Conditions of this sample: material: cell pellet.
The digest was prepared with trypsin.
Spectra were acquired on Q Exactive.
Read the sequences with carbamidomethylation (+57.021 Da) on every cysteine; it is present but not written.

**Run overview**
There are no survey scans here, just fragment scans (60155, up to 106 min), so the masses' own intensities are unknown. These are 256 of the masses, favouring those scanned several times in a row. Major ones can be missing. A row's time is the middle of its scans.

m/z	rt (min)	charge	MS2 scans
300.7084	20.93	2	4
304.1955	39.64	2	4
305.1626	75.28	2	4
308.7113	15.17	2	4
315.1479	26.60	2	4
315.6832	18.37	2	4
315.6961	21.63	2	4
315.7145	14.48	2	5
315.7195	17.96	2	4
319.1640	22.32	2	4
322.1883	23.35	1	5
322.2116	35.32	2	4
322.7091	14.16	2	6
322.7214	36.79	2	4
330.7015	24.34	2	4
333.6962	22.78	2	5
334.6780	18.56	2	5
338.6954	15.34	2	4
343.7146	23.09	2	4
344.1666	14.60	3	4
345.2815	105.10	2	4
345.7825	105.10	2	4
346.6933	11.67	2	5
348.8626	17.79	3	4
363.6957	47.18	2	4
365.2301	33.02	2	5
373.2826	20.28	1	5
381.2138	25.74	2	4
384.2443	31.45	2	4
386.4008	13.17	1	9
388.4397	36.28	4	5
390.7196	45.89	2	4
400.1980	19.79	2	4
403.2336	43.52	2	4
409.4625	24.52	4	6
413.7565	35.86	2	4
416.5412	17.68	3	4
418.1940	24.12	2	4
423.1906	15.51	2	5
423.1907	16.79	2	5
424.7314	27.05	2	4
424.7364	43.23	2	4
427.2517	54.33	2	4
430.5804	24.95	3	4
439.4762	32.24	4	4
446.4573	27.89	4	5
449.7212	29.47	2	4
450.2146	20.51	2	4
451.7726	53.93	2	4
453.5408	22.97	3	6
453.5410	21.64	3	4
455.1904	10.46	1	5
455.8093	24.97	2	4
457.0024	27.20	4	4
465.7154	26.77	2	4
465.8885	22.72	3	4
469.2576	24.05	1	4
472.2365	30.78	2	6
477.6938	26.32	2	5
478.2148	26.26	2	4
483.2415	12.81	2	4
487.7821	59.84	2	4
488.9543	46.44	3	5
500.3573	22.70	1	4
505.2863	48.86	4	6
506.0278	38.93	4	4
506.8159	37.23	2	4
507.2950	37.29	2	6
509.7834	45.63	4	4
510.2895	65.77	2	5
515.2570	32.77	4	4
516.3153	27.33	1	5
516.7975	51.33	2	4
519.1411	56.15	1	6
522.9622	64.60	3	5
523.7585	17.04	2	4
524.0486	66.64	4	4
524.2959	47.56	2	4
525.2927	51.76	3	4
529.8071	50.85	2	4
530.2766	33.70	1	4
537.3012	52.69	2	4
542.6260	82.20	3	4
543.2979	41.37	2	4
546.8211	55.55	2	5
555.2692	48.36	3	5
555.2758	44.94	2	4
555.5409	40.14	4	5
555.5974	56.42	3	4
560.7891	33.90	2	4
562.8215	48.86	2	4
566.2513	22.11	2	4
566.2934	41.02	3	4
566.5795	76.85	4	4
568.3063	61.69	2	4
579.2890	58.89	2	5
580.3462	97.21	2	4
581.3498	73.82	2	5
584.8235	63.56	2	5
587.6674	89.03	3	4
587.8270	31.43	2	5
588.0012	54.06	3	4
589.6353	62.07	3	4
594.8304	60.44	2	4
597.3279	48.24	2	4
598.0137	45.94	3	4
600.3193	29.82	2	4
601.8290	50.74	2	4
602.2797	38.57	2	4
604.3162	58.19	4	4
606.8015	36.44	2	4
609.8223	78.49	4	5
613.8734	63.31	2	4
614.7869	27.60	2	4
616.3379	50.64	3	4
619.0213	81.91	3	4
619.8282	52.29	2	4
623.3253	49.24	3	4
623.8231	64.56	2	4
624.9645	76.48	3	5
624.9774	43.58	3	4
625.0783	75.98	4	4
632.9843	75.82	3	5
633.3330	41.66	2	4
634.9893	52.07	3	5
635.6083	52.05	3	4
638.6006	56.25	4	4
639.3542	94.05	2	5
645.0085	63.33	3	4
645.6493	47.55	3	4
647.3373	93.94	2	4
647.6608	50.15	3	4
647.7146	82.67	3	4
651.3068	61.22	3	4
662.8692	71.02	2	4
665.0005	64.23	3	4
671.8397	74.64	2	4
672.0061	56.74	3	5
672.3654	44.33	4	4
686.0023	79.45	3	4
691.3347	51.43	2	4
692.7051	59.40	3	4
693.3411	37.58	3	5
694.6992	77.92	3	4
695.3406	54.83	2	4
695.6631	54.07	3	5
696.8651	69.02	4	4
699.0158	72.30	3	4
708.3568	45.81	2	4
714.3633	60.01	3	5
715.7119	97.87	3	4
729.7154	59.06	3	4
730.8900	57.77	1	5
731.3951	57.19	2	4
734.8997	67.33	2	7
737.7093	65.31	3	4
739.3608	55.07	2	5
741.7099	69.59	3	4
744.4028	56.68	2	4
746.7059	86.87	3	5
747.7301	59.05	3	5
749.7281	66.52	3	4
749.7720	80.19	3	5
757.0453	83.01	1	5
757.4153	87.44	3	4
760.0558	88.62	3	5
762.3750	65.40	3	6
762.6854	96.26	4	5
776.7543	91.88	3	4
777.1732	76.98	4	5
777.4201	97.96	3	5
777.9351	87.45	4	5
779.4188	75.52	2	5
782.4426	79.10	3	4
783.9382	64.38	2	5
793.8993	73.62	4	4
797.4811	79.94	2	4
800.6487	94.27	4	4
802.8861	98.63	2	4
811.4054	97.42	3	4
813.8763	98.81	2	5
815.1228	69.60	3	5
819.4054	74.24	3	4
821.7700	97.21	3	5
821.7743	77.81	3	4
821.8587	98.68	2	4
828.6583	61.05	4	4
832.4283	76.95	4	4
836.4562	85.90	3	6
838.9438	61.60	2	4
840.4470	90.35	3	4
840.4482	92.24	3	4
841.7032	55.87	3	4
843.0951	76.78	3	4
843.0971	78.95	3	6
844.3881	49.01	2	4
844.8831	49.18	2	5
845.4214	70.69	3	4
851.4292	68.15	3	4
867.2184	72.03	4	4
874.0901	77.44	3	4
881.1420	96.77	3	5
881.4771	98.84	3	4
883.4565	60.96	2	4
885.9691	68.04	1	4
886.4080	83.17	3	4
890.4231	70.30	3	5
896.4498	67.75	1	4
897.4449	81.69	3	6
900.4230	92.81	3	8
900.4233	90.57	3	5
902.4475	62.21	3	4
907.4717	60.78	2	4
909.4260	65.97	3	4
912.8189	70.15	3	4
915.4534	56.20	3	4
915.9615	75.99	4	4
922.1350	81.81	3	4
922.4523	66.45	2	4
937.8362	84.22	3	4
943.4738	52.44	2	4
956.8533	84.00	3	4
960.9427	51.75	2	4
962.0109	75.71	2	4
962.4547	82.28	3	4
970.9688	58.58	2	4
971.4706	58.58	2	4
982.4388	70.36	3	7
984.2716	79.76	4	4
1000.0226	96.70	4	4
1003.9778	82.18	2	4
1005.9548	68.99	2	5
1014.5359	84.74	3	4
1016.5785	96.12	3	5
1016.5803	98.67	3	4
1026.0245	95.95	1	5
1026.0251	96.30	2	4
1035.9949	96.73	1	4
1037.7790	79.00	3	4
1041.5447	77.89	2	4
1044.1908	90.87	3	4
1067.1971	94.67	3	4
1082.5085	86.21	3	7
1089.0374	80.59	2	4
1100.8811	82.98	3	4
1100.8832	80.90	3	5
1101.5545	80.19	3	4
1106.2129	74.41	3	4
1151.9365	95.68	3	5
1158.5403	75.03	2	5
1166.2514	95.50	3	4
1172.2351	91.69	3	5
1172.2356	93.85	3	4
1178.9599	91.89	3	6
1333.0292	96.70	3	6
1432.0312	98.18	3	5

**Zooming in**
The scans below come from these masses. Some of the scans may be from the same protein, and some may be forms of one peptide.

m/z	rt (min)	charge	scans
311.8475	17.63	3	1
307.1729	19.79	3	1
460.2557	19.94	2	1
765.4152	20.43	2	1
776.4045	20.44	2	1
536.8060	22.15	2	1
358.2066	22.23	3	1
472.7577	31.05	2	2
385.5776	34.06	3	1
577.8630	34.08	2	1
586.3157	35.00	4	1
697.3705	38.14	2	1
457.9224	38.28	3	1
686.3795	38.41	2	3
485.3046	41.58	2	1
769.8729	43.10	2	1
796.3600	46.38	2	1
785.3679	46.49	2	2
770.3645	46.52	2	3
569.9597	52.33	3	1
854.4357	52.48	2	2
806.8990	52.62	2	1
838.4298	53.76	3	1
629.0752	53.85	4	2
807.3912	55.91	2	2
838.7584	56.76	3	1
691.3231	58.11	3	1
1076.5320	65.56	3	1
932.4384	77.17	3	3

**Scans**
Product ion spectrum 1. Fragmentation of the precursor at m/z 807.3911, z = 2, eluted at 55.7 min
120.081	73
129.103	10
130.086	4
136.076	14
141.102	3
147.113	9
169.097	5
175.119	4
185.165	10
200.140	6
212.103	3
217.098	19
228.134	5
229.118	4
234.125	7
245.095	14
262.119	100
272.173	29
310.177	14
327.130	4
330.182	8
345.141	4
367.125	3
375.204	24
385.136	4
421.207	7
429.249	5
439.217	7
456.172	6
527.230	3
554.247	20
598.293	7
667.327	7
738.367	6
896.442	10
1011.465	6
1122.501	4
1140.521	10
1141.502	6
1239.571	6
Interpreted peaks:
  147.113 y1
  310.177 y2
  439.217 y3
  554.247 y4
  667.327 y5
  738.367 y6
  896.442 y8
  1011.465 y9
  1239.571 y11
  262.119 b2
  375.204 b3
  129.103 y1-H2O
  130.086 y1-NH3
  421.207 y3-H2O
  1122.501 y10-H2O
  245.095 b2-NH3
  234.125 a2
  200.140 internal NL-CO
  228.134 internal NL
  229.118 internal VE
  345.141 internal N(+0.98)GTA
  120.081 imm(F)
  136.076 imm(Y)
Plausible peptides:
* FNLVEN(+0.98)GTAIDEYK [99%]
Protein: Leucine-rich repeat domain-containing protein (TPHV1_130036, A0A0B7GRF2, Treponema phagedenis)

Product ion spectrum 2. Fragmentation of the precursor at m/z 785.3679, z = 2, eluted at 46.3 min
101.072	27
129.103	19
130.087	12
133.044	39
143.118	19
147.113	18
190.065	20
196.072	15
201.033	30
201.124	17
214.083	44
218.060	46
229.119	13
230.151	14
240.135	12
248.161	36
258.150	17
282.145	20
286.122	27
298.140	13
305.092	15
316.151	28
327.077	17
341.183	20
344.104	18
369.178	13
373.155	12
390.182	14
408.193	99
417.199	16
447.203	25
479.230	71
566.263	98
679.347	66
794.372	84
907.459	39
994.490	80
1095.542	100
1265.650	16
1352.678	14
Interpreted peaks:
  147.113 y1
  248.161 y2
  408.193 y3
  479.230 y4
  566.263 y5
  679.347 y6
  794.372 y7
  907.459 y8
  994.490 y9
  1095.542 y10
  1265.650 y12
  1352.678 y13
  218.060 b2
  305.092 b3
  129.103 y1-H2O
  130.087 y1-NH3
  230.151 y2-H2O
  390.182 y3-H2O
  344.104 b4-H2O
  190.065 a2
  201.124 internal SI
  229.119 internal ID
  298.140 internal SID-H2O
  316.151 internal SID
  417.199 internal TSID
  133.044 imm(C(cam))
Plausible peptides:
* GCSGLTSIDLSACTK [99%]
Protein: Leucine-rich repeat domain-containing protein (TPHV1_130036, A0A0B7GRF2, Treponema phagedenis)

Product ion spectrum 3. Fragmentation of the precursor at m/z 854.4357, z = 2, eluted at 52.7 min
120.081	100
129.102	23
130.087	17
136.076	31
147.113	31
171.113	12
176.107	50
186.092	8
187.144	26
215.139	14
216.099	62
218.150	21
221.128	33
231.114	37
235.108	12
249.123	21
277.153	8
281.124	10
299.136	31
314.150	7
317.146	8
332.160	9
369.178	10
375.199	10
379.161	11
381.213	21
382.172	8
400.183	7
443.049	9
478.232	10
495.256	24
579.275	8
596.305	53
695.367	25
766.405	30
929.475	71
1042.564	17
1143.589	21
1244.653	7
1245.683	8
Interpreted peaks:
  147.113 y1
  218.150 y2
  381.213 y3
  495.256 y4
  596.305 y5
  695.367 y6
  766.405 y7
  929.475 y8
  1042.564 y9
  1143.589 y10
  1244.653 y11
  249.123 b2
  129.102 y1-H2O
  130.087 y1-NH3
  478.232 y4-NH3
  579.275 y5-NH3
  375.199 y7-NH3 2+
  231.114 b2-H2O
  332.160 b3-H2O
  221.128 a2
  171.113 internal AV
  187.144 internal TI-CO
  215.139 internal TI
  216.099 internal TN
  235.108 internal YA
  277.153 internal IY
  299.136 internal TTN-H2O
  317.146 internal TTN
  379.161 internal TNY
  120.081 imm(F)
  136.076 imm(Y)
Plausible peptides:
* FTTNTTIYAVTNYAK [99%]
Protein: Leucine-rich repeat domain-containing protein (TPHV1_130036, A0A0B7GRF2, Treponema phagedenis)

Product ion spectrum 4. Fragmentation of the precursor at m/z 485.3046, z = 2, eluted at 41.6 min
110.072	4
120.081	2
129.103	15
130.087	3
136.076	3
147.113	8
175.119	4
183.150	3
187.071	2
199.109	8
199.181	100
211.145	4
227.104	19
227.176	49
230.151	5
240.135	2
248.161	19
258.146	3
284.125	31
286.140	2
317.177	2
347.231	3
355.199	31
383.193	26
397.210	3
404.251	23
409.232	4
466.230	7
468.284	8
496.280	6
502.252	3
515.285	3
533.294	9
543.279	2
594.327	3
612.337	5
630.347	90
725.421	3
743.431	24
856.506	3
Interpreted peaks:
  147.113 y1
  248.161 y2
  347.231 y3
  404.251 y4
  533.294 y5
  630.347 y6
  743.431 y7
  227.176 b2
  129.103 y1-H2O
  130.087 y1-NH3
  230.151 y2-H2O
  515.285 y5-H2O
  258.146 y5-H2O 2+
  612.337 y6-H2O
  725.421 y7-H2O
  199.181 a2
  183.150 internal IP-CO
  187.071 internal EG
  199.109 internal PE-CO
  211.145 internal IP
  227.104 internal PE
  284.125 internal PEG
  286.140 internal EGV
  383.193 internal PEGV
  397.210 internal IPEG
Plausible peptides:
* IIIPEGVTK [99%]
Protein: Leucine-rich repeat domain-containing protein (TPHV1_130036, A0A0B7GRF2, Treponema phagedenis)

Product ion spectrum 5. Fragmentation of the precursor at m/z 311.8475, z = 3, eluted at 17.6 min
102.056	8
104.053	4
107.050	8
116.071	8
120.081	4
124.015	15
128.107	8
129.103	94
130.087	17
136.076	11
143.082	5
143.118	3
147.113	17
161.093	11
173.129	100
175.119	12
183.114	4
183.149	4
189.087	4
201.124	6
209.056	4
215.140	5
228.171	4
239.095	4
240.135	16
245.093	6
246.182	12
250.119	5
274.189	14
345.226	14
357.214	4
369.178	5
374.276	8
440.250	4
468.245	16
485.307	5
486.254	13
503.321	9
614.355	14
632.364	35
Interpreted peaks:
  147.113 y1
  246.182 y2
  374.276 y3
  503.321 y4
  632.364 y5
  189.087 b2
  129.103 y1-H2O
  130.087 y1-NH3
  228.171 y2-H2O
  485.307 y4-H2O
  614.355 y5-H2O
  161.093 a2
  357.214 internal EKV
  486.254 internal EEKV
  102.056 imm(E)
Plausible peptides:
* TSIEEKVK [99%]
Protein: Leucine-rich repeat domain-containing protein (TPHV1_130036, A0A0B7GRF2, Treponema phagedenis)

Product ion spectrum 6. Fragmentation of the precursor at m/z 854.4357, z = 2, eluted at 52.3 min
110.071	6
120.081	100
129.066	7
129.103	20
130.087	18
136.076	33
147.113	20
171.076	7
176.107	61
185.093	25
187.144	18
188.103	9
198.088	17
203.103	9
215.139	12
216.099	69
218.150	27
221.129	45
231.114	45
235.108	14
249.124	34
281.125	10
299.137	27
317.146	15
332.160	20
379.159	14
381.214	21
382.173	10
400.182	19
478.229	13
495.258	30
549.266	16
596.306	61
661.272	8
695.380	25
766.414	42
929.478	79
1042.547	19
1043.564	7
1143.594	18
Same precursor as scan 3 and at about the same time. Shared peaks include scan 3's y1, y2, y3, y4, y5, y6, y7 and y8.
Interpreted peaks:
  147.113 y1
  218.150 y2
  381.214 y3
  495.258 y4
  596.306 y5
  695.380 y6
  766.414 y7
  929.478 y8
  249.124 b2
  129.103 y1-H2O
  130.087 y1-NH3
  478.229 y4-NH3
  231.114 b2-H2O
  332.160 b3-H2O
  221.129 a2
  185.093 internal TT-H2O
  187.144 internal TI-CO
  188.103 internal TN-CO
  198.088 internal TN-H2O
  203.103 internal TT
  215.139 internal TI
  216.099 internal TN
  235.108 internal YA
  299.137 internal TTN-H2O
  317.146 internal TTN
  379.159 internal TNY
  120.081 imm(F)
  136.076 imm(Y)
Plausible peptides:
* FTTNTTIYAVTNYAK [99%]
Protein: Leucine-rich repeat domain-containing protein (TPHV1_130036, A0A0B7GRF2, Treponema phagedenis)

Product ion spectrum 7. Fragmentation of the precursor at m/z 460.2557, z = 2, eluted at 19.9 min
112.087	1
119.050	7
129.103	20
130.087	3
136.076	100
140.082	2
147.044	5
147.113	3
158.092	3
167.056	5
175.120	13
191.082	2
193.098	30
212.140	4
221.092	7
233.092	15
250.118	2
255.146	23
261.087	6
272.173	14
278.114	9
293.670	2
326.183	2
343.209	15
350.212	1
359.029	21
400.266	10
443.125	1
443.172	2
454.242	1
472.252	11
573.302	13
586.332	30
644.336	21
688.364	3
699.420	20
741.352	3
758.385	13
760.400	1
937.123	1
Interpreted peaks:
  175.120 y1
  272.173 y2
  400.266 y3
  586.332 y5
  293.670 y5 2+
  699.420 y6
  350.212 y6 2+
  221.092 b2
  158.092 y1-NH3
  255.146 y2-NH3
  193.098 a2
  112.087 imm(R-NH3)
  136.076 imm(Y)
Plausible peptides:
* GYLGEKPR [99%]
Protein: Leucine-rich repeat domain-containing protein (TPHV1_130036, A0A0B7GRF2, Treponema phagedenis)
Likely co-fragmented peptide: YNATEAPR, 2+, precursor 461.23. Ions: b2 278.114, y3 343.209, y4 472.252, y5 573.302, y6 644.336, y7 758.385

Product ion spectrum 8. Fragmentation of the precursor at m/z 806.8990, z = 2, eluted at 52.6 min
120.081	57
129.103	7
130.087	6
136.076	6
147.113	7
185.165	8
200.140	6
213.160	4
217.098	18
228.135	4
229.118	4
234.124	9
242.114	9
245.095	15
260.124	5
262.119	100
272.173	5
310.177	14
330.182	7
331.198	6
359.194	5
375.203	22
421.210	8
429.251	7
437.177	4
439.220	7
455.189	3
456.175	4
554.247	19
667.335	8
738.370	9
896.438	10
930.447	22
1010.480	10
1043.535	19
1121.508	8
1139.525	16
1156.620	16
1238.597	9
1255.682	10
Compared with scan 1, the neutral mass is about 0.98 Da lighter. The peaks in common include that scan's b3, y1, y2, y3, y4, y5, y6 and y8. Moved by the same mass: that scan's y9 to 1010.480, y11 to 1238.597.
Interpreted peaks:
  147.113 y1
  310.177 y2
  439.220 y3
  554.247 y4
  667.335 y5
  738.370 y6
  896.438 y8
  1010.480 y9
  1139.525 y10
  1238.597 y11
  262.119 b2
  375.203 b3
  129.103 y1-H2O
  130.087 y1-NH3
  421.210 y3-H2O
  1121.508 y10-H2O
  245.095 b2-NH3
  234.124 a2
  185.165 internal LV-CO
  200.140 internal NL-CO
  213.160 internal LV
  228.135 internal NL
  229.118 internal VE
  120.081 imm(F)
  136.076 imm(Y)
Plausible peptides:
* FNLVENGTAIDEYK [99%]
Protein: Leucine-rich repeat domain-containing protein (TPHV1_130036, A0A0B7GRF2, Treponema phagedenis)
Likely co-fragmented peptide: TTGVVILGQNEVMPR, 2+, precursor 807.44. Ions: b3 260.124, y2 272.173, b4 359.194, y8 930.447, y9 1043.535, y10 1156.620, y11 1255.682

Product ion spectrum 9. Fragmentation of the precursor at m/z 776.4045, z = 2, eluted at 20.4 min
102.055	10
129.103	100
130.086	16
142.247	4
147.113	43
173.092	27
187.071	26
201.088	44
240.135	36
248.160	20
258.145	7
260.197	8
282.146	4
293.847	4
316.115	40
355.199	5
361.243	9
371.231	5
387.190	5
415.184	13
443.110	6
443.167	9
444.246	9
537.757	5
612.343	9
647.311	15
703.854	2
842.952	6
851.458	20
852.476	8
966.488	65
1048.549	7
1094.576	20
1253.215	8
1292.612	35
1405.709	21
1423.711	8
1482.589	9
Interpreted peaks:
  147.113 y1
  260.197 y2
  966.488 y9
  1094.576 y10
  201.088 b2
  1292.612 b12
  129.103 y1-H2O
  130.086 y1-NH3
  371.231 y3-NH3
  173.092 a2
  240.135 internal EK-H2O
  258.145 internal EK
  355.199 internal PSGI
  387.190 internal EEK
  102.055 imm(E)
Plausible peptides:
* AEEKKDSPSGIQIK plus a sodium ion in place of a proton (+21.982 Da), site not determined [40%]
* anything else [60%]
Protein: Leucine-rich repeat domain-containing protein (TPHV1_130036, A0A0B7GRF2, Treponema phagedenis), if the peptide is right

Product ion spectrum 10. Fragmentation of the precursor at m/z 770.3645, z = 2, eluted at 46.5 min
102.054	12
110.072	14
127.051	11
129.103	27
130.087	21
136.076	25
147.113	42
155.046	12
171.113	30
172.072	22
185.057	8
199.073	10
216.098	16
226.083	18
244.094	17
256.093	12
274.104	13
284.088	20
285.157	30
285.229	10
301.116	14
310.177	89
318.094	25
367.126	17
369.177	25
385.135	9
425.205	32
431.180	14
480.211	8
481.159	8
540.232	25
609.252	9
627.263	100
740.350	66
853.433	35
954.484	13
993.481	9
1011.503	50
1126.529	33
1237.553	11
Interpreted peaks:
  147.113 y1
  310.177 y2
  425.205 y3
  540.232 y4
  627.263 y5
  740.350 y6
  853.433 y7
  954.484 y8
  1011.503 y9
  1126.529 y10
  171.113 b2
  285.157 b3
  129.103 y1-H2O
  130.087 y1-NH3
  609.252 y5-H2O
  1237.553 y11-H2O
  172.072 internal GN
  216.098 internal NE-CO
  226.083 internal NE-H2O
  244.094 internal NE
  256.093 internal N(+0.98)GT-H2O
  274.104 internal N(+0.98)GT
  301.116 internal GNE
  318.094 internal SDD
  431.180 internal LSDD
  481.159 internal SDDY
  102.054 imm(E)
  136.076 imm(Y)
Plausible peptides:
* LGNEN(+0.98)GTLLSDDYK [99%]
Protein: Leucine-rich repeat domain-containing protein (TPHV1_130036, A0A0B7GRF2, Treponema phagedenis)

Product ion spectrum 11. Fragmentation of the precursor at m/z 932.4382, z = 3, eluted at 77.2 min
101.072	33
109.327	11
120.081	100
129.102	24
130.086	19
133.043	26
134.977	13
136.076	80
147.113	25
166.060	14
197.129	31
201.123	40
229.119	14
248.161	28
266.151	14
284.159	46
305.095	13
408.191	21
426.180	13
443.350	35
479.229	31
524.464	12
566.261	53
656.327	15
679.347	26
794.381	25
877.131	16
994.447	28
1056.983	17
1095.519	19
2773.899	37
Interpreted peaks:
  147.113 y1
  248.161 y2
  408.191 y3
  479.229 y4
  566.261 y5
  679.347 y6
  794.381 y7
  129.102 y1-H2O
  130.086 y1-NH3
  197.129 b2-H2O
  284.159 b3-H2O
  201.123 internal SI
  229.119 internal ID
  305.095 internal CSG
  120.081 imm(F)
  133.043 imm(C(cam))
  136.076 imm(Y)
Plausible peptides:
* LTSIEWGAFYDCSGLTSIDLSACTK [90%]
Protein: Leucine-rich repeat domain-containing protein (TPHV1_130036, A0A0B7GRF2, Treponema phagedenis)

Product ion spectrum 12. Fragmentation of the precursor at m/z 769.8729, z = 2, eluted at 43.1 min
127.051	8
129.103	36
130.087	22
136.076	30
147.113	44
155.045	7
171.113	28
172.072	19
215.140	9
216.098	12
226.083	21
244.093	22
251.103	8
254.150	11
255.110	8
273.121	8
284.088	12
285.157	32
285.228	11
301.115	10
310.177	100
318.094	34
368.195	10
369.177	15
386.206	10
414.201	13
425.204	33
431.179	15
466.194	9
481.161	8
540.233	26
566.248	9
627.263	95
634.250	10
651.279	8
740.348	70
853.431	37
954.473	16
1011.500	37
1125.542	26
Against scan 10, the neutral mass is about 0.98 Da lighter. Recurring here: that scan's y2, y3, y4, y5, y6, y7, y8 and y9. Moved by the same mass: scan 10's y10 to 1125.542.
Interpreted peaks:
  147.113 y1
  310.177 y2
  425.204 y3
  540.233 y4
  627.263 y5
  740.348 y6
  853.431 y7
  954.473 y8
  1011.500 y9
  1125.542 y10
  171.113 b2
  285.157 b3
  414.201 b4
  129.103 y1-H2O
  130.087 y1-NH3
  386.206 a4
  172.072 internal GN
  215.140 internal TL
  216.098 internal NE-CO
  226.083 internal NE-H2O
  244.093 internal NE
  255.110 internal NGT-H2O
  273.121 internal NGT
  301.115 internal GNE
  318.094 internal SDD
  431.179 internal LSDD
  481.161 internal SDDY
  136.076 imm(Y)
Plausible peptides:
* LGNENGTLLSDDYK [99%]
Protein: Leucine-rich repeat domain-containing protein (TPHV1_130036, A0A0B7GRF2, Treponema phagedenis)

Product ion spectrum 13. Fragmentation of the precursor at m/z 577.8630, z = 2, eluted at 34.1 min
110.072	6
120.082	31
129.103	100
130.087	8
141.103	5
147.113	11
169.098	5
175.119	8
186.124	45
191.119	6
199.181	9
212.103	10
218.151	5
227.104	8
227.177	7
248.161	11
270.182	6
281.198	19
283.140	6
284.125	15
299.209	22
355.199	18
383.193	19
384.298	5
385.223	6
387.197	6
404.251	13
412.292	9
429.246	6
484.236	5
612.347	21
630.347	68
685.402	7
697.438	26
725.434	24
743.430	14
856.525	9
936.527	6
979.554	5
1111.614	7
Compared with scan 4, the neutral mass is about 185.12 Da heavier. Shared peaks include scan 4's y1, y2, y4, y6 and y7. Moved by the same mass: scan 4's b2 to 412.292 (b4 here).
Interpreted peaks:
  147.113 y1
  248.161 y2
  404.251 y4
  630.347 y6
  743.430 y7
  186.124 b2
  299.209 b3
  412.292 b4
  129.103 y1-H2O
  130.087 y1-NH3
  169.098 b2-NH3
  281.198 b3-H2O
  384.298 a4
  199.181 internal II-CO
  227.104 internal PE
  227.177 internal II
  284.125 internal PEG
  383.193 internal PEGV
Plausible peptides:
* GKIIIPEGVTK [99%]
Protein: Leucine-rich repeat domain-containing protein (TPHV1_130036, A0A0B7GRF2, Treponema phagedenis)
Likely co-fragmented peptide: RLDVAGLPNAK, 2+, precursor 577.34. Ions: y2 218.151, b3 385.223, y4 429.246, b6 612.347, b7 725.434, b9 936.527

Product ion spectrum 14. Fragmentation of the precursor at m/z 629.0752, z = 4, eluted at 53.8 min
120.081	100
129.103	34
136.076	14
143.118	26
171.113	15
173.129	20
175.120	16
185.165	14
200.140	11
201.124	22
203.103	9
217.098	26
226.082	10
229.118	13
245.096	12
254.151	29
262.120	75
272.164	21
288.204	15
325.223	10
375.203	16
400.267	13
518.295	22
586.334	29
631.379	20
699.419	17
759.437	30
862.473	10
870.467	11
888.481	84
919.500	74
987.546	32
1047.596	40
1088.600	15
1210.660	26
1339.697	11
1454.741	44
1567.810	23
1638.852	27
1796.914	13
Relative to scan 8, the neutral mass is about 900.49 Da heavier. The peaks in common include scan 8's b2 and b3. Moved by the same mass: scan 8's y1 to 1047.596 (y9 here), y2 to 1210.660 (y10 here), y3 to 1339.697 (y11 here), y4 to 1454.741 (y12 here), y5 to 1567.810 (y13 here).
Interpreted peaks:
  175.120 y1
  400.267 y3
  586.334 y5
  699.419 y6
  862.473 y7
  919.500 y8
  1047.596 y9
  1210.660 y10
  1339.697 y11
  1454.741 y12
  1567.810 y13
  1638.852 y14
  1796.914 y16
  262.120 b2
  375.203 b3
  245.096 b2-NH3
  143.118 internal LG-CO
  171.113 internal LG
  201.124 internal VE-CO
  229.118 internal VE
  120.081 imm(F)
  136.076 imm(Y)
Plausible peptides:
* FNLVENGTAIDEYKGYLGEKPR [99%]
Protein: Leucine-rich repeat domain-containing protein (TPHV1_130036, A0A0B7GRF2, Treponema phagedenis)

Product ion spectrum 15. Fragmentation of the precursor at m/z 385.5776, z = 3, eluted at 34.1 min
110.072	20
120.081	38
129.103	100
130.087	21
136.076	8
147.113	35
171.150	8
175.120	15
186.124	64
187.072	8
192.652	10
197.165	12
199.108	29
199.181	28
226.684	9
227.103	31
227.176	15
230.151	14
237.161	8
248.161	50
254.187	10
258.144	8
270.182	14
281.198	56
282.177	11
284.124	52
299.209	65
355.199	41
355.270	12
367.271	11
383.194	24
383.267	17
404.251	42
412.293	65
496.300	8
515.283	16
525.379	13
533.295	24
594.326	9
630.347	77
The same neutral mass as scan 13, at another charge and at about the same time. Shared peaks include scan 13's b2, b3, b4, y1, y2, y4 and y6.
Interpreted peaks:
  147.113 y1
  248.161 y2
  404.251 y4
  533.295 y5
  630.347 y6
  186.124 b2
  299.209 b3
  412.293 b4
  525.379 b5
  129.103 y1-H2O
  130.087 y1-NH3
  230.151 y2-H2O
  515.283 y5-H2O
  258.144 y5-H2O 2+
  281.198 b3-H2O
  254.187 b5-H2O 2+
  496.300 b10-NH3 2+
  187.072 internal EG
  199.108 internal PE-CO
  199.181 internal II-CO
  227.103 internal PE
  227.176 internal II
  284.124 internal PEG
  355.270 internal KII
  383.194 internal PEGV
Plausible peptides:
* GKIIIPEGVTK [99%]
Protein: Leucine-rich repeat domain-containing protein (TPHV1_130036, A0A0B7GRF2, Treponema phagedenis)

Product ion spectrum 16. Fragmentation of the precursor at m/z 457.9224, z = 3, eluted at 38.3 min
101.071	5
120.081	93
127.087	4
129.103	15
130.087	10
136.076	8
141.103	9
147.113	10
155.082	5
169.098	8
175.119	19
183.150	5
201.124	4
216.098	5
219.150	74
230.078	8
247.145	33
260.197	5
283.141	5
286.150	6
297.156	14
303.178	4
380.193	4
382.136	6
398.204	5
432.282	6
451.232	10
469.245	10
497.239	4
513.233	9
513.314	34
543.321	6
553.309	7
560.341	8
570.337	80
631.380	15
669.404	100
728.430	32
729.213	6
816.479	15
Interpreted peaks:
  147.113 y1
  260.197 y2
  432.282 y4
  560.341 y5
  631.380 y6
  728.430 y7
  129.103 y1-H2O
  130.087 y1-NH3
  513.233 b5-H2O
  201.124 a2
  101.071 imm(Q)
Plausible peptides:
* IDNTSLPAQTAIK [90%]
Protein: Leucine-rich repeat domain-containing protein (TPHV1_130036, A0A0B7GRF2, Treponema phagedenis)
Likely co-fragmented peptide: VFVGPIQR, 2+, precursor 458.28. Ions: y1 175.119, b2 247.145, y2 303.178, y4 513.314, y5 570.337, y6 669.404, y7 816.479

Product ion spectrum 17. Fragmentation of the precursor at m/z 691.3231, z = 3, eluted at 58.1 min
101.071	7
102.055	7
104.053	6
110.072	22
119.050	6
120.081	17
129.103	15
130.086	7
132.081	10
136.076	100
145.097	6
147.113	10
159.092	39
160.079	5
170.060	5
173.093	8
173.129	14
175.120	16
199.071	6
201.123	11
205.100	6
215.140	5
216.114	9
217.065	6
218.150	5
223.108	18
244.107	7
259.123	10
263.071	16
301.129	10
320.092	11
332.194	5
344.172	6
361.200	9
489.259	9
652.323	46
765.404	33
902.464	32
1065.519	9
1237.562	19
Interpreted peaks:
  175.120 y1
  361.200 y2
  489.259 y3
  652.323 y4
  765.404 y5
  902.464 y6
  1065.519 y7
  1237.562 y9
  201.123 b2
  344.172 y2-NH3
  173.129 a2
  216.114 internal GW-CO
  244.107 internal GW
  301.129 internal WN
  101.071 imm(Q)
  110.072 imm(H)
  136.076 imm(Y)
  159.092 imm(W)
Plausible peptides:
* LSYGWNNGDYHIYQWR [99%]
Protein: Leucine-rich repeat domain-containing protein (TPHV1_130036, A0A0B7GRF2, Treponema phagedenis)

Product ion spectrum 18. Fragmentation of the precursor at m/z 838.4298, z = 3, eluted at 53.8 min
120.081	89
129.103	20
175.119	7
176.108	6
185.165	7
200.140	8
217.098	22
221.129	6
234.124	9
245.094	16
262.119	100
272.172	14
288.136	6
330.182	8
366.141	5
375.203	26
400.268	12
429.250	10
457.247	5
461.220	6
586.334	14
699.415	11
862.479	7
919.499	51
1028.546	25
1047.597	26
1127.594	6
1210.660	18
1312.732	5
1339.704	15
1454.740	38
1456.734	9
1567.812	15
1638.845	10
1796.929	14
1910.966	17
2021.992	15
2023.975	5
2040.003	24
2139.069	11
Same neutral mass as scan 14, at another charge and at about the same time. Shared peaks include that scan's y8, y9, y10, y11, y12, y13, y14 and y16.
Interpreted peaks:
  175.119 y1
  272.172 y2
  400.268 y3
  586.334 y5
  699.415 y6
  862.479 y7
  919.499 y8
  1047.597 y9
  1210.660 y10
  1339.704 y11
  1454.740 y12
  1567.812 y13
  1638.845 y14
  1796.929 y16
  1910.966 y17
  2040.003 y18
  2139.069 y19
  262.119 b2
  375.203 b3
  2021.992 y18-H2O
  245.094 b2-NH3
  457.247 b4-NH3
  234.124 a2
  120.081 imm(F)
Plausible peptides:
* FNLVENGTAIDEYKGYLGEKPR [99%]
Protein: Leucine-rich repeat domain-containing protein (TPHV1_130036, A0A0B7GRF2, Treponema phagedenis)

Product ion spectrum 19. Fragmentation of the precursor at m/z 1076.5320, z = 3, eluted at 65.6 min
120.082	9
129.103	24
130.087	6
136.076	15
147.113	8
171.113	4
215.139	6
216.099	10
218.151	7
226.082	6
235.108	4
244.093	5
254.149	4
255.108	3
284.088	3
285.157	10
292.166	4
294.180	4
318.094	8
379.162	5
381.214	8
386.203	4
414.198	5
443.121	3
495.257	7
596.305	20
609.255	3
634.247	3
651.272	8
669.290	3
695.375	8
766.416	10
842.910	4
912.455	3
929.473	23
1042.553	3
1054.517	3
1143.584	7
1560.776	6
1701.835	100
Relative to scan 3, this peptide measures about 1519.72 Da heavier. Recurring here: scan 3's y2, y3, y4, y5, y6, y7, y8 and y9.
Interpreted peaks:
  147.113 y1
  218.151 y2
  381.214 y3
  495.257 y4
  596.305 y5
  695.375 y6
  766.416 y7
  929.473 y8
  1042.553 y9
  1560.776 y14
  171.113 b2
  285.157 b3
  414.198 b4
  129.103 y1-H2O
  130.087 y1-NH3
  912.455 y8-NH3
  669.290 b7-NH3
  386.203 a4
  215.139 internal TL
  216.099 internal TN
  226.082 internal NE-H2O
  235.108 internal YA
  244.093 internal NE
  292.166 internal YK
  318.094 internal SDD
  379.162 internal TNY
  120.082 imm(F)
  136.076 imm(Y)
Plausible peptides:
* LGNENGTLLSDDYKFTTNTTIYAVTNYAK [99%]
Protein: Leucine-rich repeat domain-containing protein (TPHV1_130036, A0A0B7GRF2, Treponema phagedenis)

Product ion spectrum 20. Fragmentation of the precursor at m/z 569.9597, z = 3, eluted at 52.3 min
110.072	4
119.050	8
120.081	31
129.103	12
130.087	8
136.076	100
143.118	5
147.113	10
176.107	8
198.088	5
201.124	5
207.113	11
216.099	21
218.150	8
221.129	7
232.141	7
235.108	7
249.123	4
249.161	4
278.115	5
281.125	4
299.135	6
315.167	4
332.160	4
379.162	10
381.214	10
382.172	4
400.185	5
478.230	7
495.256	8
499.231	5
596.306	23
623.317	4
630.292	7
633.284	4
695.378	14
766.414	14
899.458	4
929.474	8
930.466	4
Same neutral mass as scan 3, in a different charge state and at about the same time. The peaks in common include that scan's y1, y2, y3, y4, y5, y6, y7 and y8.
Interpreted peaks:
  147.113 y1
  218.150 y2
  381.214 y3
  495.256 y4
  596.306 y5
  695.378 y6
  766.414 y7
  929.474 y8
  249.123 b2
  129.103 y1-H2O
  130.087 y1-NH3
  201.124 y2-NH3
  478.230 y4-NH3
  332.160 b3-H2O
  221.129 a2
  198.088 internal TN-H2O
  207.113 internal YA-CO
  216.099 internal TN
  235.108 internal YA
  278.115 internal NY
  315.167 internal VTN
  379.162 internal TNY
  120.081 imm(F)
  136.076 imm(Y)
Plausible peptides:
* FTTNTTIYAVTNYAK [99%]
Protein: Leucine-rich repeat domain-containing protein (TPHV1_130036, A0A0B7GRF2, Treponema phagedenis)

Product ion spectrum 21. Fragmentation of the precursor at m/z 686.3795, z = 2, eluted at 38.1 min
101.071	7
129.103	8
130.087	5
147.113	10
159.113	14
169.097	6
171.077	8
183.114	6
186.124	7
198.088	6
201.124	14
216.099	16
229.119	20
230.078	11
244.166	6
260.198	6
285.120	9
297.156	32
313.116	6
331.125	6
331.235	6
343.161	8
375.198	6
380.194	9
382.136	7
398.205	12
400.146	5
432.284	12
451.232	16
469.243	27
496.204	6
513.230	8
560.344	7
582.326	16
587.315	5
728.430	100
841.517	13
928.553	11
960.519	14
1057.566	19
The same neutral mass as scan 16, in a different charge state and at about the same time. The peaks in common include scan 16's y1, y2, y4, y5 and y7.
Interpreted peaks:
  147.113 y1
  260.198 y2
  331.235 y3
  432.284 y4
  560.344 y5
  728.430 y7
  841.517 y8
  928.553 y9
  229.119 b2
  343.161 b3
  129.103 y1-H2O
  130.087 y1-NH3
  513.230 b5-H2O
  201.124 a2
  169.097 internal PA
  198.088 internal NT-H2O
  216.099 internal NT
  230.078 internal DN
  297.156 internal PAQ
  313.116 internal DNT-H2O
  331.125 internal DNT
  398.205 internal PAQT
  469.243 internal PAQTA
  582.326 internal PAQTAI
  101.071 imm(Q)
Plausible peptides:
* IDNTSLPAQTAIK [99%]
Protein: Leucine-rich repeat domain-containing protein (TPHV1_130036, A0A0B7GRF2, Treponema phagedenis)

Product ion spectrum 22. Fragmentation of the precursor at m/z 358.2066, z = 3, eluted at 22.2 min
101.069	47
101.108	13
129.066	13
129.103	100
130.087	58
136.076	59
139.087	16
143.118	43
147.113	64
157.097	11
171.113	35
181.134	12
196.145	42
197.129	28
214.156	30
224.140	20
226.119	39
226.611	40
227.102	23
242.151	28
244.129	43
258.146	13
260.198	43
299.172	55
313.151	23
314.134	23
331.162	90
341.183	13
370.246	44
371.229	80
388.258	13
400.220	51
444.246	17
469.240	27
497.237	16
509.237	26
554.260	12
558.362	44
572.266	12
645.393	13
Interpreted peaks:
  147.113 y1
  260.198 y2
  388.258 y3
  558.362 y5
  645.393 y6
  244.129 b2
  331.162 b3
  572.266 b6
  129.103 y1-H2O
  130.087 y1-NH3
  370.246 y3-H2O
  371.229 y3-NH3
  226.119 b2-H2O
  227.102 b2-NH3
  313.151 b3-H2O
  314.134 b3-NH3
  497.237 b5-H2O
  554.260 b6-H2O
  101.108 a1
  143.118 internal GI-CO
  171.113 internal GI
  214.156 internal IQ-CO
  242.151 internal IQ
  258.146 internal SGI
  299.172 internal GIQ
Plausible peptides:
* KDSPSGIQIK [99%]
Protein: Leucine-rich repeat domain-containing protein (TPHV1_130036, A0A0B7GRF2, Treponema phagedenis)

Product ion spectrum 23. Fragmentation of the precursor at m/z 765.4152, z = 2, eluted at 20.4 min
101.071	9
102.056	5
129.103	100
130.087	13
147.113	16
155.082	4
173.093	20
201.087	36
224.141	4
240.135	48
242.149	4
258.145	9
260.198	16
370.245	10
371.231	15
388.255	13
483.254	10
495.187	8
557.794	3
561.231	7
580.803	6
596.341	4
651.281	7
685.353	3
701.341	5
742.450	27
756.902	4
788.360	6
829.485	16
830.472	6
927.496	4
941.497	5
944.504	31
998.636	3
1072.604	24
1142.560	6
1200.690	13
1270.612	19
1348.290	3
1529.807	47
Relative to scan 22, this peptide measures about 457.22 Da heavier. Recurring here: scan 22's y1, y2 and y3. Shifted by that mass: scan 22's b2 to 701.341 (b6 here).
Interpreted peaks:
  147.113 y1
  260.198 y2
  388.255 y3
  742.450 y7
  829.485 y8
  944.504 y9
  1072.604 y10
  1200.690 y11
  201.087 b2
  701.341 b6
  1142.560 b11
  1270.612 b12
  129.103 y1-H2O
  130.087 y1-NH3
  370.245 y3-H2O
  371.231 y3-NH3
  927.496 y9-NH3
  173.093 a2
  756.902 precursor-NH3 2+
  240.135 internal EK-H2O
  242.149 internal IQ
  258.145 internal EK
  483.254 internal PSGIQ
  596.341 internal PSGIQI
  101.071 imm(Q)
  102.056 imm(E)
Plausible peptides:
* AEEKKDSPSGIQIK [99%]
Protein: Leucine-rich repeat domain-containing protein (TPHV1_130036, A0A0B7GRF2, Treponema phagedenis)

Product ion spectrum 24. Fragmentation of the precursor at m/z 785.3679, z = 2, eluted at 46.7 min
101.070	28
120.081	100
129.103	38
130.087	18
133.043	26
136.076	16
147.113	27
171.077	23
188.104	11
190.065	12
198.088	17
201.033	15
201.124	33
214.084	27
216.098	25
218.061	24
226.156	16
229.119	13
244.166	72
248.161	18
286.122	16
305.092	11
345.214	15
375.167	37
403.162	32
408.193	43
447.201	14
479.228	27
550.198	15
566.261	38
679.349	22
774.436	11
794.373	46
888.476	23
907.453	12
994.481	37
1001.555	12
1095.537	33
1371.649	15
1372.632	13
Same precursor as scan 2 and at about the same time. The peaks in common include that scan's y3, y4, y5, y6, y7, y8, y9 and y10.
Interpreted peaks:
  147.113 y1
  248.161 y2
  408.193 y3
  479.228 y4
  566.261 y5
  679.349 y6
  794.373 y7
  907.453 y8
  994.481 y9
  1095.537 y10
  218.061 b2
  305.092 b3
  129.103 y1-H2O
  130.087 y1-NH3
  190.065 a2
  133.043 imm(C(cam))
Plausible peptides:
* GCSGLTSIDLSACTK [99%]
Protein: Leucine-rich repeat domain-containing protein (TPHV1_130036, A0A0B7GRF2, Treponema phagedenis)

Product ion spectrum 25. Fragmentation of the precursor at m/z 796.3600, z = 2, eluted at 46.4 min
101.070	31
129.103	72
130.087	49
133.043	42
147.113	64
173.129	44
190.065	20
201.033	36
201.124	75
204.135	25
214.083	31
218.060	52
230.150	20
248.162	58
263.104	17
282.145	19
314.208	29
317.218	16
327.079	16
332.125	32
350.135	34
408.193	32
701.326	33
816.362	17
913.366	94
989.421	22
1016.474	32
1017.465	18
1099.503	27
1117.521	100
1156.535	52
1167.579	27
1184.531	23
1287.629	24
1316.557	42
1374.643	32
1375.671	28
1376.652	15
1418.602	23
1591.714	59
Compared with scan 2, the neutral mass is about 21.98 Da heavier. Shared peaks include that scan's b2, y1, y2 and y3. Moved by the same mass: that scan's y7 to 816.362, y9 to 1016.474, y10 to 1117.521, y12 to 1287.629.
Interpreted peaks:
  147.113 y1
  248.162 y2
  408.193 y3
  816.362 y7
  1016.474 y9
  1117.521 y10
  1287.629 y12
  218.060 b2
  913.366 b9
  1184.531 b12
  129.103 y1-H2O
  130.087 y1-NH3
  230.150 y2-H2O
  1099.503 y10-H2O
  190.065 a2
  1156.535 a12
  1591.714 precursor
  173.129 internal SI-CO
  201.124 internal SI
  133.043 imm(C(cam))
Plausible peptides:
* GCSGLTSIDLSACTK with a sodium ion in place of a proton (+21.982 Da); the site is not settled [90%]
Protein: Leucine-rich repeat domain-containing protein (TPHV1_130036, A0A0B7GRF2, Treponema phagedenis)

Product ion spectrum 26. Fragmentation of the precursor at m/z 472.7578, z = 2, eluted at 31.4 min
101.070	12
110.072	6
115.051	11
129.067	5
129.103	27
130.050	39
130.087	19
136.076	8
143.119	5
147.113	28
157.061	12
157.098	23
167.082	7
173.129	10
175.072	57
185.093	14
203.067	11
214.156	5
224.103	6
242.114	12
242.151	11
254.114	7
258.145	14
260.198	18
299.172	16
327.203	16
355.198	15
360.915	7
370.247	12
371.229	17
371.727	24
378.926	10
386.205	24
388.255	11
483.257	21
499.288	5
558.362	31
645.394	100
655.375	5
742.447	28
Relative to scan 22, this peptide measures about 128.10 Da lighter. Recurring here: scan 22's y1, y2, y3, y5 and y6. Shifted by that mass: that scan's b3 to 203.067 (b2 here).
Interpreted peaks:
  147.113 y1
  260.198 y2
  388.255 y3
  558.362 y5
  645.394 y6
  742.447 y7
  371.727 y7 2+
  203.067 b2
  129.103 y1-H2O
  130.087 y1-NH3
  370.247 y3-H2O
  371.229 y3-NH3
  175.072 a2
  157.098 internal SP-CO
  167.082 internal SP-H2O
  185.093 internal SP
  214.156 internal IQ-CO
  224.103 internal PSG-H2O
  242.114 internal PSG
  242.151 internal IQ
  258.145 internal SGI
  299.172 internal GIQ
  355.198 internal PSGI
  386.205 internal SGIQ
  483.257 internal PSGIQ
  101.070 imm(Q)
Plausible peptides:
* DSPSGIQIK [99%]
Protein: Leucine-rich repeat domain-containing protein (TPHV1_130036, A0A0B7GRF2, Treponema phagedenis)

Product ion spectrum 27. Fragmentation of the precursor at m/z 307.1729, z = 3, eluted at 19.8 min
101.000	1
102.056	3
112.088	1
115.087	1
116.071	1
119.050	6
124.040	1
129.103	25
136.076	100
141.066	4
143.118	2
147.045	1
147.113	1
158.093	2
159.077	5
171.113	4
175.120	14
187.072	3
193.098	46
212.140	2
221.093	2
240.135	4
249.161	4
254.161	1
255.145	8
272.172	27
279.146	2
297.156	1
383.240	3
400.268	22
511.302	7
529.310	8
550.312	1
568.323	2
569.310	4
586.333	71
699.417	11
The same neutral mass as scan 7, at another charge and at about the same time. The peaks in common include that scan's b2, y1, y2, y3, y5 and y6.
Interpreted peaks:
  175.120 y1
  272.172 y2
  400.268 y3
  529.310 y4
  586.333 y5
  699.417 y6
  221.093 b2
  158.093 y1-NH3
  254.161 y2-H2O
  255.145 y2-NH3
  383.240 y3-NH3
  511.302 y4-H2O
  568.323 y5-H2O
  569.310 y5-NH3
  193.098 a2
  143.118 internal LG-CO
  159.077 internal GE-CO
  171.113 internal LG
  187.072 internal GE
  102.056 imm(E)
  112.088 imm(R-NH3)
  136.076 imm(Y)
Plausible peptides:
* GYLGEKPR [99%]
Protein: Leucine-rich repeat domain-containing protein (TPHV1_130036, A0A0B7GRF2, Treponema phagedenis)

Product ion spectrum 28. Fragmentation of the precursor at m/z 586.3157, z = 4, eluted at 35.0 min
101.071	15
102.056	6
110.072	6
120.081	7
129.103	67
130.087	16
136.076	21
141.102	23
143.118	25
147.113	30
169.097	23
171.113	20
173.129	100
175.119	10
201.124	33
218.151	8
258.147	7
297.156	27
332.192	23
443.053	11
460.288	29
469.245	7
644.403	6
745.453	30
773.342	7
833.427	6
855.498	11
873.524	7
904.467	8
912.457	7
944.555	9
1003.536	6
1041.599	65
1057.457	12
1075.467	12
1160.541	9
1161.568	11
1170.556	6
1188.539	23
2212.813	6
Interpreted peaks:
  147.113 y1
  332.192 y3
  460.288 y4
  644.403 y6
  745.453 y7
  873.524 y8
  944.555 y9
  1041.599 y10
  201.124 b2
  258.147 b3
  1188.539 b11
  129.103 y1-H2O
  130.087 y1-NH3
  855.498 y8-H2O
  1170.556 b11-H2O
  173.129 a2
  141.102 internal PA-CO
  169.097 internal PA
  297.156 internal PAQ
  101.071 imm(Q)
  102.056 imm(E)
Plausible peptides:
* ISGDERIDNTSLPAQTAIKGQK [99%]
Protein: Leucine-rich repeat domain-containing protein (TPHV1_130036, A0A0B7GRF2, Treponema phagedenis)

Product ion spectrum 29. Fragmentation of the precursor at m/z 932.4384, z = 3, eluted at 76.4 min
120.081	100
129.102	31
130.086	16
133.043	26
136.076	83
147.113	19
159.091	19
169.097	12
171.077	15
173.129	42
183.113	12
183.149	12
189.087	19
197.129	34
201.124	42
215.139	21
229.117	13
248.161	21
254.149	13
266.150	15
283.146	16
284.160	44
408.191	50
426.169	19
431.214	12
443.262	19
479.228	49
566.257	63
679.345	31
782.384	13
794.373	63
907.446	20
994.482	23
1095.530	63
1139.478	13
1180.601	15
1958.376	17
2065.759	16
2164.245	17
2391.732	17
Same precursor as scan 11. The peaks in common include scan 11's y1, y2, y3, y4, y5, y6 and y7.
Interpreted peaks:
  147.113 y1
  248.161 y2
  408.191 y3
  479.228 y4
  566.257 y5
  679.345 y6
  794.373 y7
  907.446 y8
  994.482 y9
  1095.530 y10
  215.139 b2
  129.102 y1-H2O
  130.086 y1-NH3
  197.129 b2-H2O
  284.160 b3-H2O
  171.077 internal TS-H2O
  173.129 internal SI-CO
  183.113 internal SI-H2O
  189.087 internal TS
  201.124 internal SI
  229.117 internal ID
  426.169 internal FYD
  431.214 internal TSIE
  120.081 imm(F)
  133.043 imm(C(cam))
  136.076 imm(Y)
  159.091 imm(W)
Plausible peptides:
* LTSIEWGAFYDCSGLTSIDLSACTK [90%]
Protein: Leucine-rich repeat domain-containing protein (TPHV1_130036, A0A0B7GRF2, Treponema phagedenis)

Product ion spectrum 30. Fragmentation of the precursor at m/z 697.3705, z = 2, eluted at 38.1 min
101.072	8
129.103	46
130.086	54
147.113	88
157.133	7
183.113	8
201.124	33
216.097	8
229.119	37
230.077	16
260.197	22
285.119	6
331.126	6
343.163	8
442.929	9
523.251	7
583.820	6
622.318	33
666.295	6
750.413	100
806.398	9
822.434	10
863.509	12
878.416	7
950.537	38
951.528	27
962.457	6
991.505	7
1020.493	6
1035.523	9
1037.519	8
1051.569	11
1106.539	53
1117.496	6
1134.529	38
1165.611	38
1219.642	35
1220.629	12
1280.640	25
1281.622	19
Interpreted peaks: -
Plausible peptides: no confident match

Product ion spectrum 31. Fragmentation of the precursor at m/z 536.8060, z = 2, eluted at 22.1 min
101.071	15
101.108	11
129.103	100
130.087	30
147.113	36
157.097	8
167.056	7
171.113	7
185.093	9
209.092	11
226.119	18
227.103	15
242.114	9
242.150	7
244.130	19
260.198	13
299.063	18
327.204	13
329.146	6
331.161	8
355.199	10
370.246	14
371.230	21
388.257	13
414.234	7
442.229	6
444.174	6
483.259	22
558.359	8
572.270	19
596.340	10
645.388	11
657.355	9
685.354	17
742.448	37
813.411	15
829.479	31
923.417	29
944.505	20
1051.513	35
The same neutral mass as scan 22, in a different charge state and at about the same time. Shared peaks include scan 22's b2, b3, b6, y1, y2, y3, y5 and y6.
Interpreted peaks:
  147.113 y1
  260.198 y2
  388.257 y3
  558.359 y5
  645.388 y6
  742.448 y7
  829.479 y8
  944.505 y9
  244.130 b2
  331.161 b3
  572.270 b6
  685.354 b7
  813.411 b8
  129.103 y1-H2O
  130.087 y1-NH3
  370.246 y3-H2O
  371.230 y3-NH3
  226.119 b2-H2O
  227.103 b2-NH3
  101.108 a1
  657.355 a7
  157.097 internal SP-CO
  171.113 internal GI
  185.093 internal SP
  242.114 internal PSG
  242.150 internal IQ
  329.146 internal SPSG
  355.199 internal PSGI
  483.259 internal PSGIQ
  596.340 internal PSGIQI
  101.071 imm(Q)
Plausible peptides:
* KDSPSGIQIK [99%]
Protein: Leucine-rich repeat domain-containing protein (TPHV1_130036, A0A0B7GRF2, Treponema phagedenis)

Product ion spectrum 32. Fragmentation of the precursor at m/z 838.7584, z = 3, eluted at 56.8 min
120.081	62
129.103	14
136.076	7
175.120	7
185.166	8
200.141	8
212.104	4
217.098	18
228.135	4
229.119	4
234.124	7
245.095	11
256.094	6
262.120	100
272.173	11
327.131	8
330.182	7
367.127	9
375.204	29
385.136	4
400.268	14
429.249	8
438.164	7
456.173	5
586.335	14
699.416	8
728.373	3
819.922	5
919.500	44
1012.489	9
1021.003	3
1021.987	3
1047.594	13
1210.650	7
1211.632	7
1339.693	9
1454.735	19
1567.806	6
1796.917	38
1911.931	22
Against scan 14, this peptide measures about 0.98 Da heavier. Shared peaks include scan 14's y6, y8, y9, y10, y11, y12, y13 and y16.
Interpreted peaks:
  175.120 y1
  272.173 y2
  400.268 y3
  586.335 y5
  699.416 y6
  919.500 y8
  1047.594 y9
  1210.650 y10
  1339.693 y11
  1454.735 y12
  1567.806 y13
  819.922 y14 2+
  1796.917 y16
  1911.931 y17
  1021.003 y18 2+
  262.120 b2
  375.204 b3
  1012.489 y18-NH3 2+
  245.095 b2-NH3
  234.124 a2
  200.141 internal NL-CO
  228.135 internal NL
  229.119 internal VE
  120.081 imm(F)
  136.076 imm(Y)
Plausible peptides:
* FNLVEN(+0.98)GTAIDEYKGYLGEKPR [95%]
Protein: Leucine-rich repeat domain-containing protein (TPHV1_130036, A0A0B7GRF2, Treponema phagedenis)

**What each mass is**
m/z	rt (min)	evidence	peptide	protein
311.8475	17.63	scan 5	TSIEEKVK	Leucine-rich repeat domain-containing protein (A0A0B7GRF2)
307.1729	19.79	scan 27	GYLGEKPR	Leucine-rich repeat domain-containing protein (A0A0B7GRF2)
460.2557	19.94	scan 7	GYLGEKPR	Leucine-rich repeat domain-containing protein (A0A0B7GRF2)
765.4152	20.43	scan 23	AEEKKDSPSGIQIK	Leucine-rich repeat domain-containing protein (A0A0B7GRF2)
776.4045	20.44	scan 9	AEEKKDSPSGIQIK and a sodium ion in place of a proton (+21.982 Da), position not fixed by the fragments (only a guess)	Leucine-rich repeat domain-containing protein (A0A0B7GRF2), if the peptide is right
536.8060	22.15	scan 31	KDSPSGIQIK	Leucine-rich repeat domain-containing protein (A0A0B7GRF2)
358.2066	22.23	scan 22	KDSPSGIQIK	Leucine-rich repeat domain-containing protein (A0A0B7GRF2)
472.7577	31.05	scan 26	DSPSGIQIK	Leucine-rich repeat domain-containing protein (A0A0B7GRF2)
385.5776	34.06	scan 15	GKIIIPEGVTK	Leucine-rich repeat domain-containing protein (A0A0B7GRF2)
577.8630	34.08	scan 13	GKIIIPEGVTK	Leucine-rich repeat domain-containing protein (A0A0B7GRF2)
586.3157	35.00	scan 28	ISGDERIDNTSLPAQTAIKGQK	Leucine-rich repeat domain-containing protein (A0A0B7GRF2)
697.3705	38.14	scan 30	unassigned	-
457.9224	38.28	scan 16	IDNTSLPAQTAIK	Leucine-rich repeat domain-containing protein (A0A0B7GRF2)
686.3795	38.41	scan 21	IDNTSLPAQTAIK	Leucine-rich repeat domain-containing protein (A0A0B7GRF2)
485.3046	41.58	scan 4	IIIPEGVTK	Leucine-rich repeat domain-containing protein (A0A0B7GRF2)
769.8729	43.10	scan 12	LGNENGTLLSDDYK	Leucine-rich repeat domain-containing protein (A0A0B7GRF2)
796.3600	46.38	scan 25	GCSGLTSIDLSACTK with a sodium ion in place of a proton (+21.982 Da); the site is not settled	Leucine-rich repeat domain-containing protein (A0A0B7GRF2)
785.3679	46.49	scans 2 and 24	GCSGLTSIDLSACTK	Leucine-rich repeat domain-containing protein (A0A0B7GRF2)
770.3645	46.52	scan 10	LGNEN(+0.98)GTLLSDDYK	Leucine-rich repeat domain-containing protein (A0A0B7GRF2)
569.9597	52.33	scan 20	FTTNTTIYAVTNYAK	Leucine-rich repeat domain-containing protein (A0A0B7GRF2)
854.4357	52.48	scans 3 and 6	FTTNTTIYAVTNYAK	Leucine-rich repeat domain-containing protein (A0A0B7GRF2)
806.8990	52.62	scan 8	FNLVENGTAIDEYK	Leucine-rich repeat domain-containing protein (A0A0B7GRF2)
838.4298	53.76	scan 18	FNLVENGTAIDEYKGYLGEKPR	Leucine-rich repeat domain-containing protein (A0A0B7GRF2)
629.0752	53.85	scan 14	FNLVENGTAIDEYKGYLGEKPR	Leucine-rich repeat domain-containing protein (A0A0B7GRF2)
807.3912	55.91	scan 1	FNLVEN(+0.98)GTAIDEYK	Leucine-rich repeat domain-containing protein (A0A0B7GRF2)
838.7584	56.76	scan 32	FNLVEN(+0.98)GTAIDEYKGYLGEKPR	Leucine-rich repeat domain-containing protein (A0A0B7GRF2)
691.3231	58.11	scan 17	LSYGWNNGDYHIYQWR	Leucine-rich repeat domain-containing protein (A0A0B7GRF2)
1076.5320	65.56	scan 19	LGNENGTLLSDDYKFTTNTTIYAVTNYAK	Leucine-rich repeat domain-containing protein (A0A0B7GRF2)
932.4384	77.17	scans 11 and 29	LTSIEWGAFYDCSGLTSIDLSACTK	Leucine-rich repeat domain-containing protein (A0A0B7GRF2)

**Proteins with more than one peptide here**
- Scans 1, 2, 3, 4, 5, 6, 7, 8, 10, 11, 12, 13, 14, 15, 16, 17, 18, 19, 20, 21, 22, 23, 24, 25, 26, 27, 28, 29, 31 and 32: 17 peptides of Leucine-rich repeat domain-containing protein (TPHV1_130036, A0A0B7GRF2, Treponema phagedenis). These scans cover residues 37-72, 78-163, 213-237 and 248-262 of its 403 residues. Scan 9 may belong here too.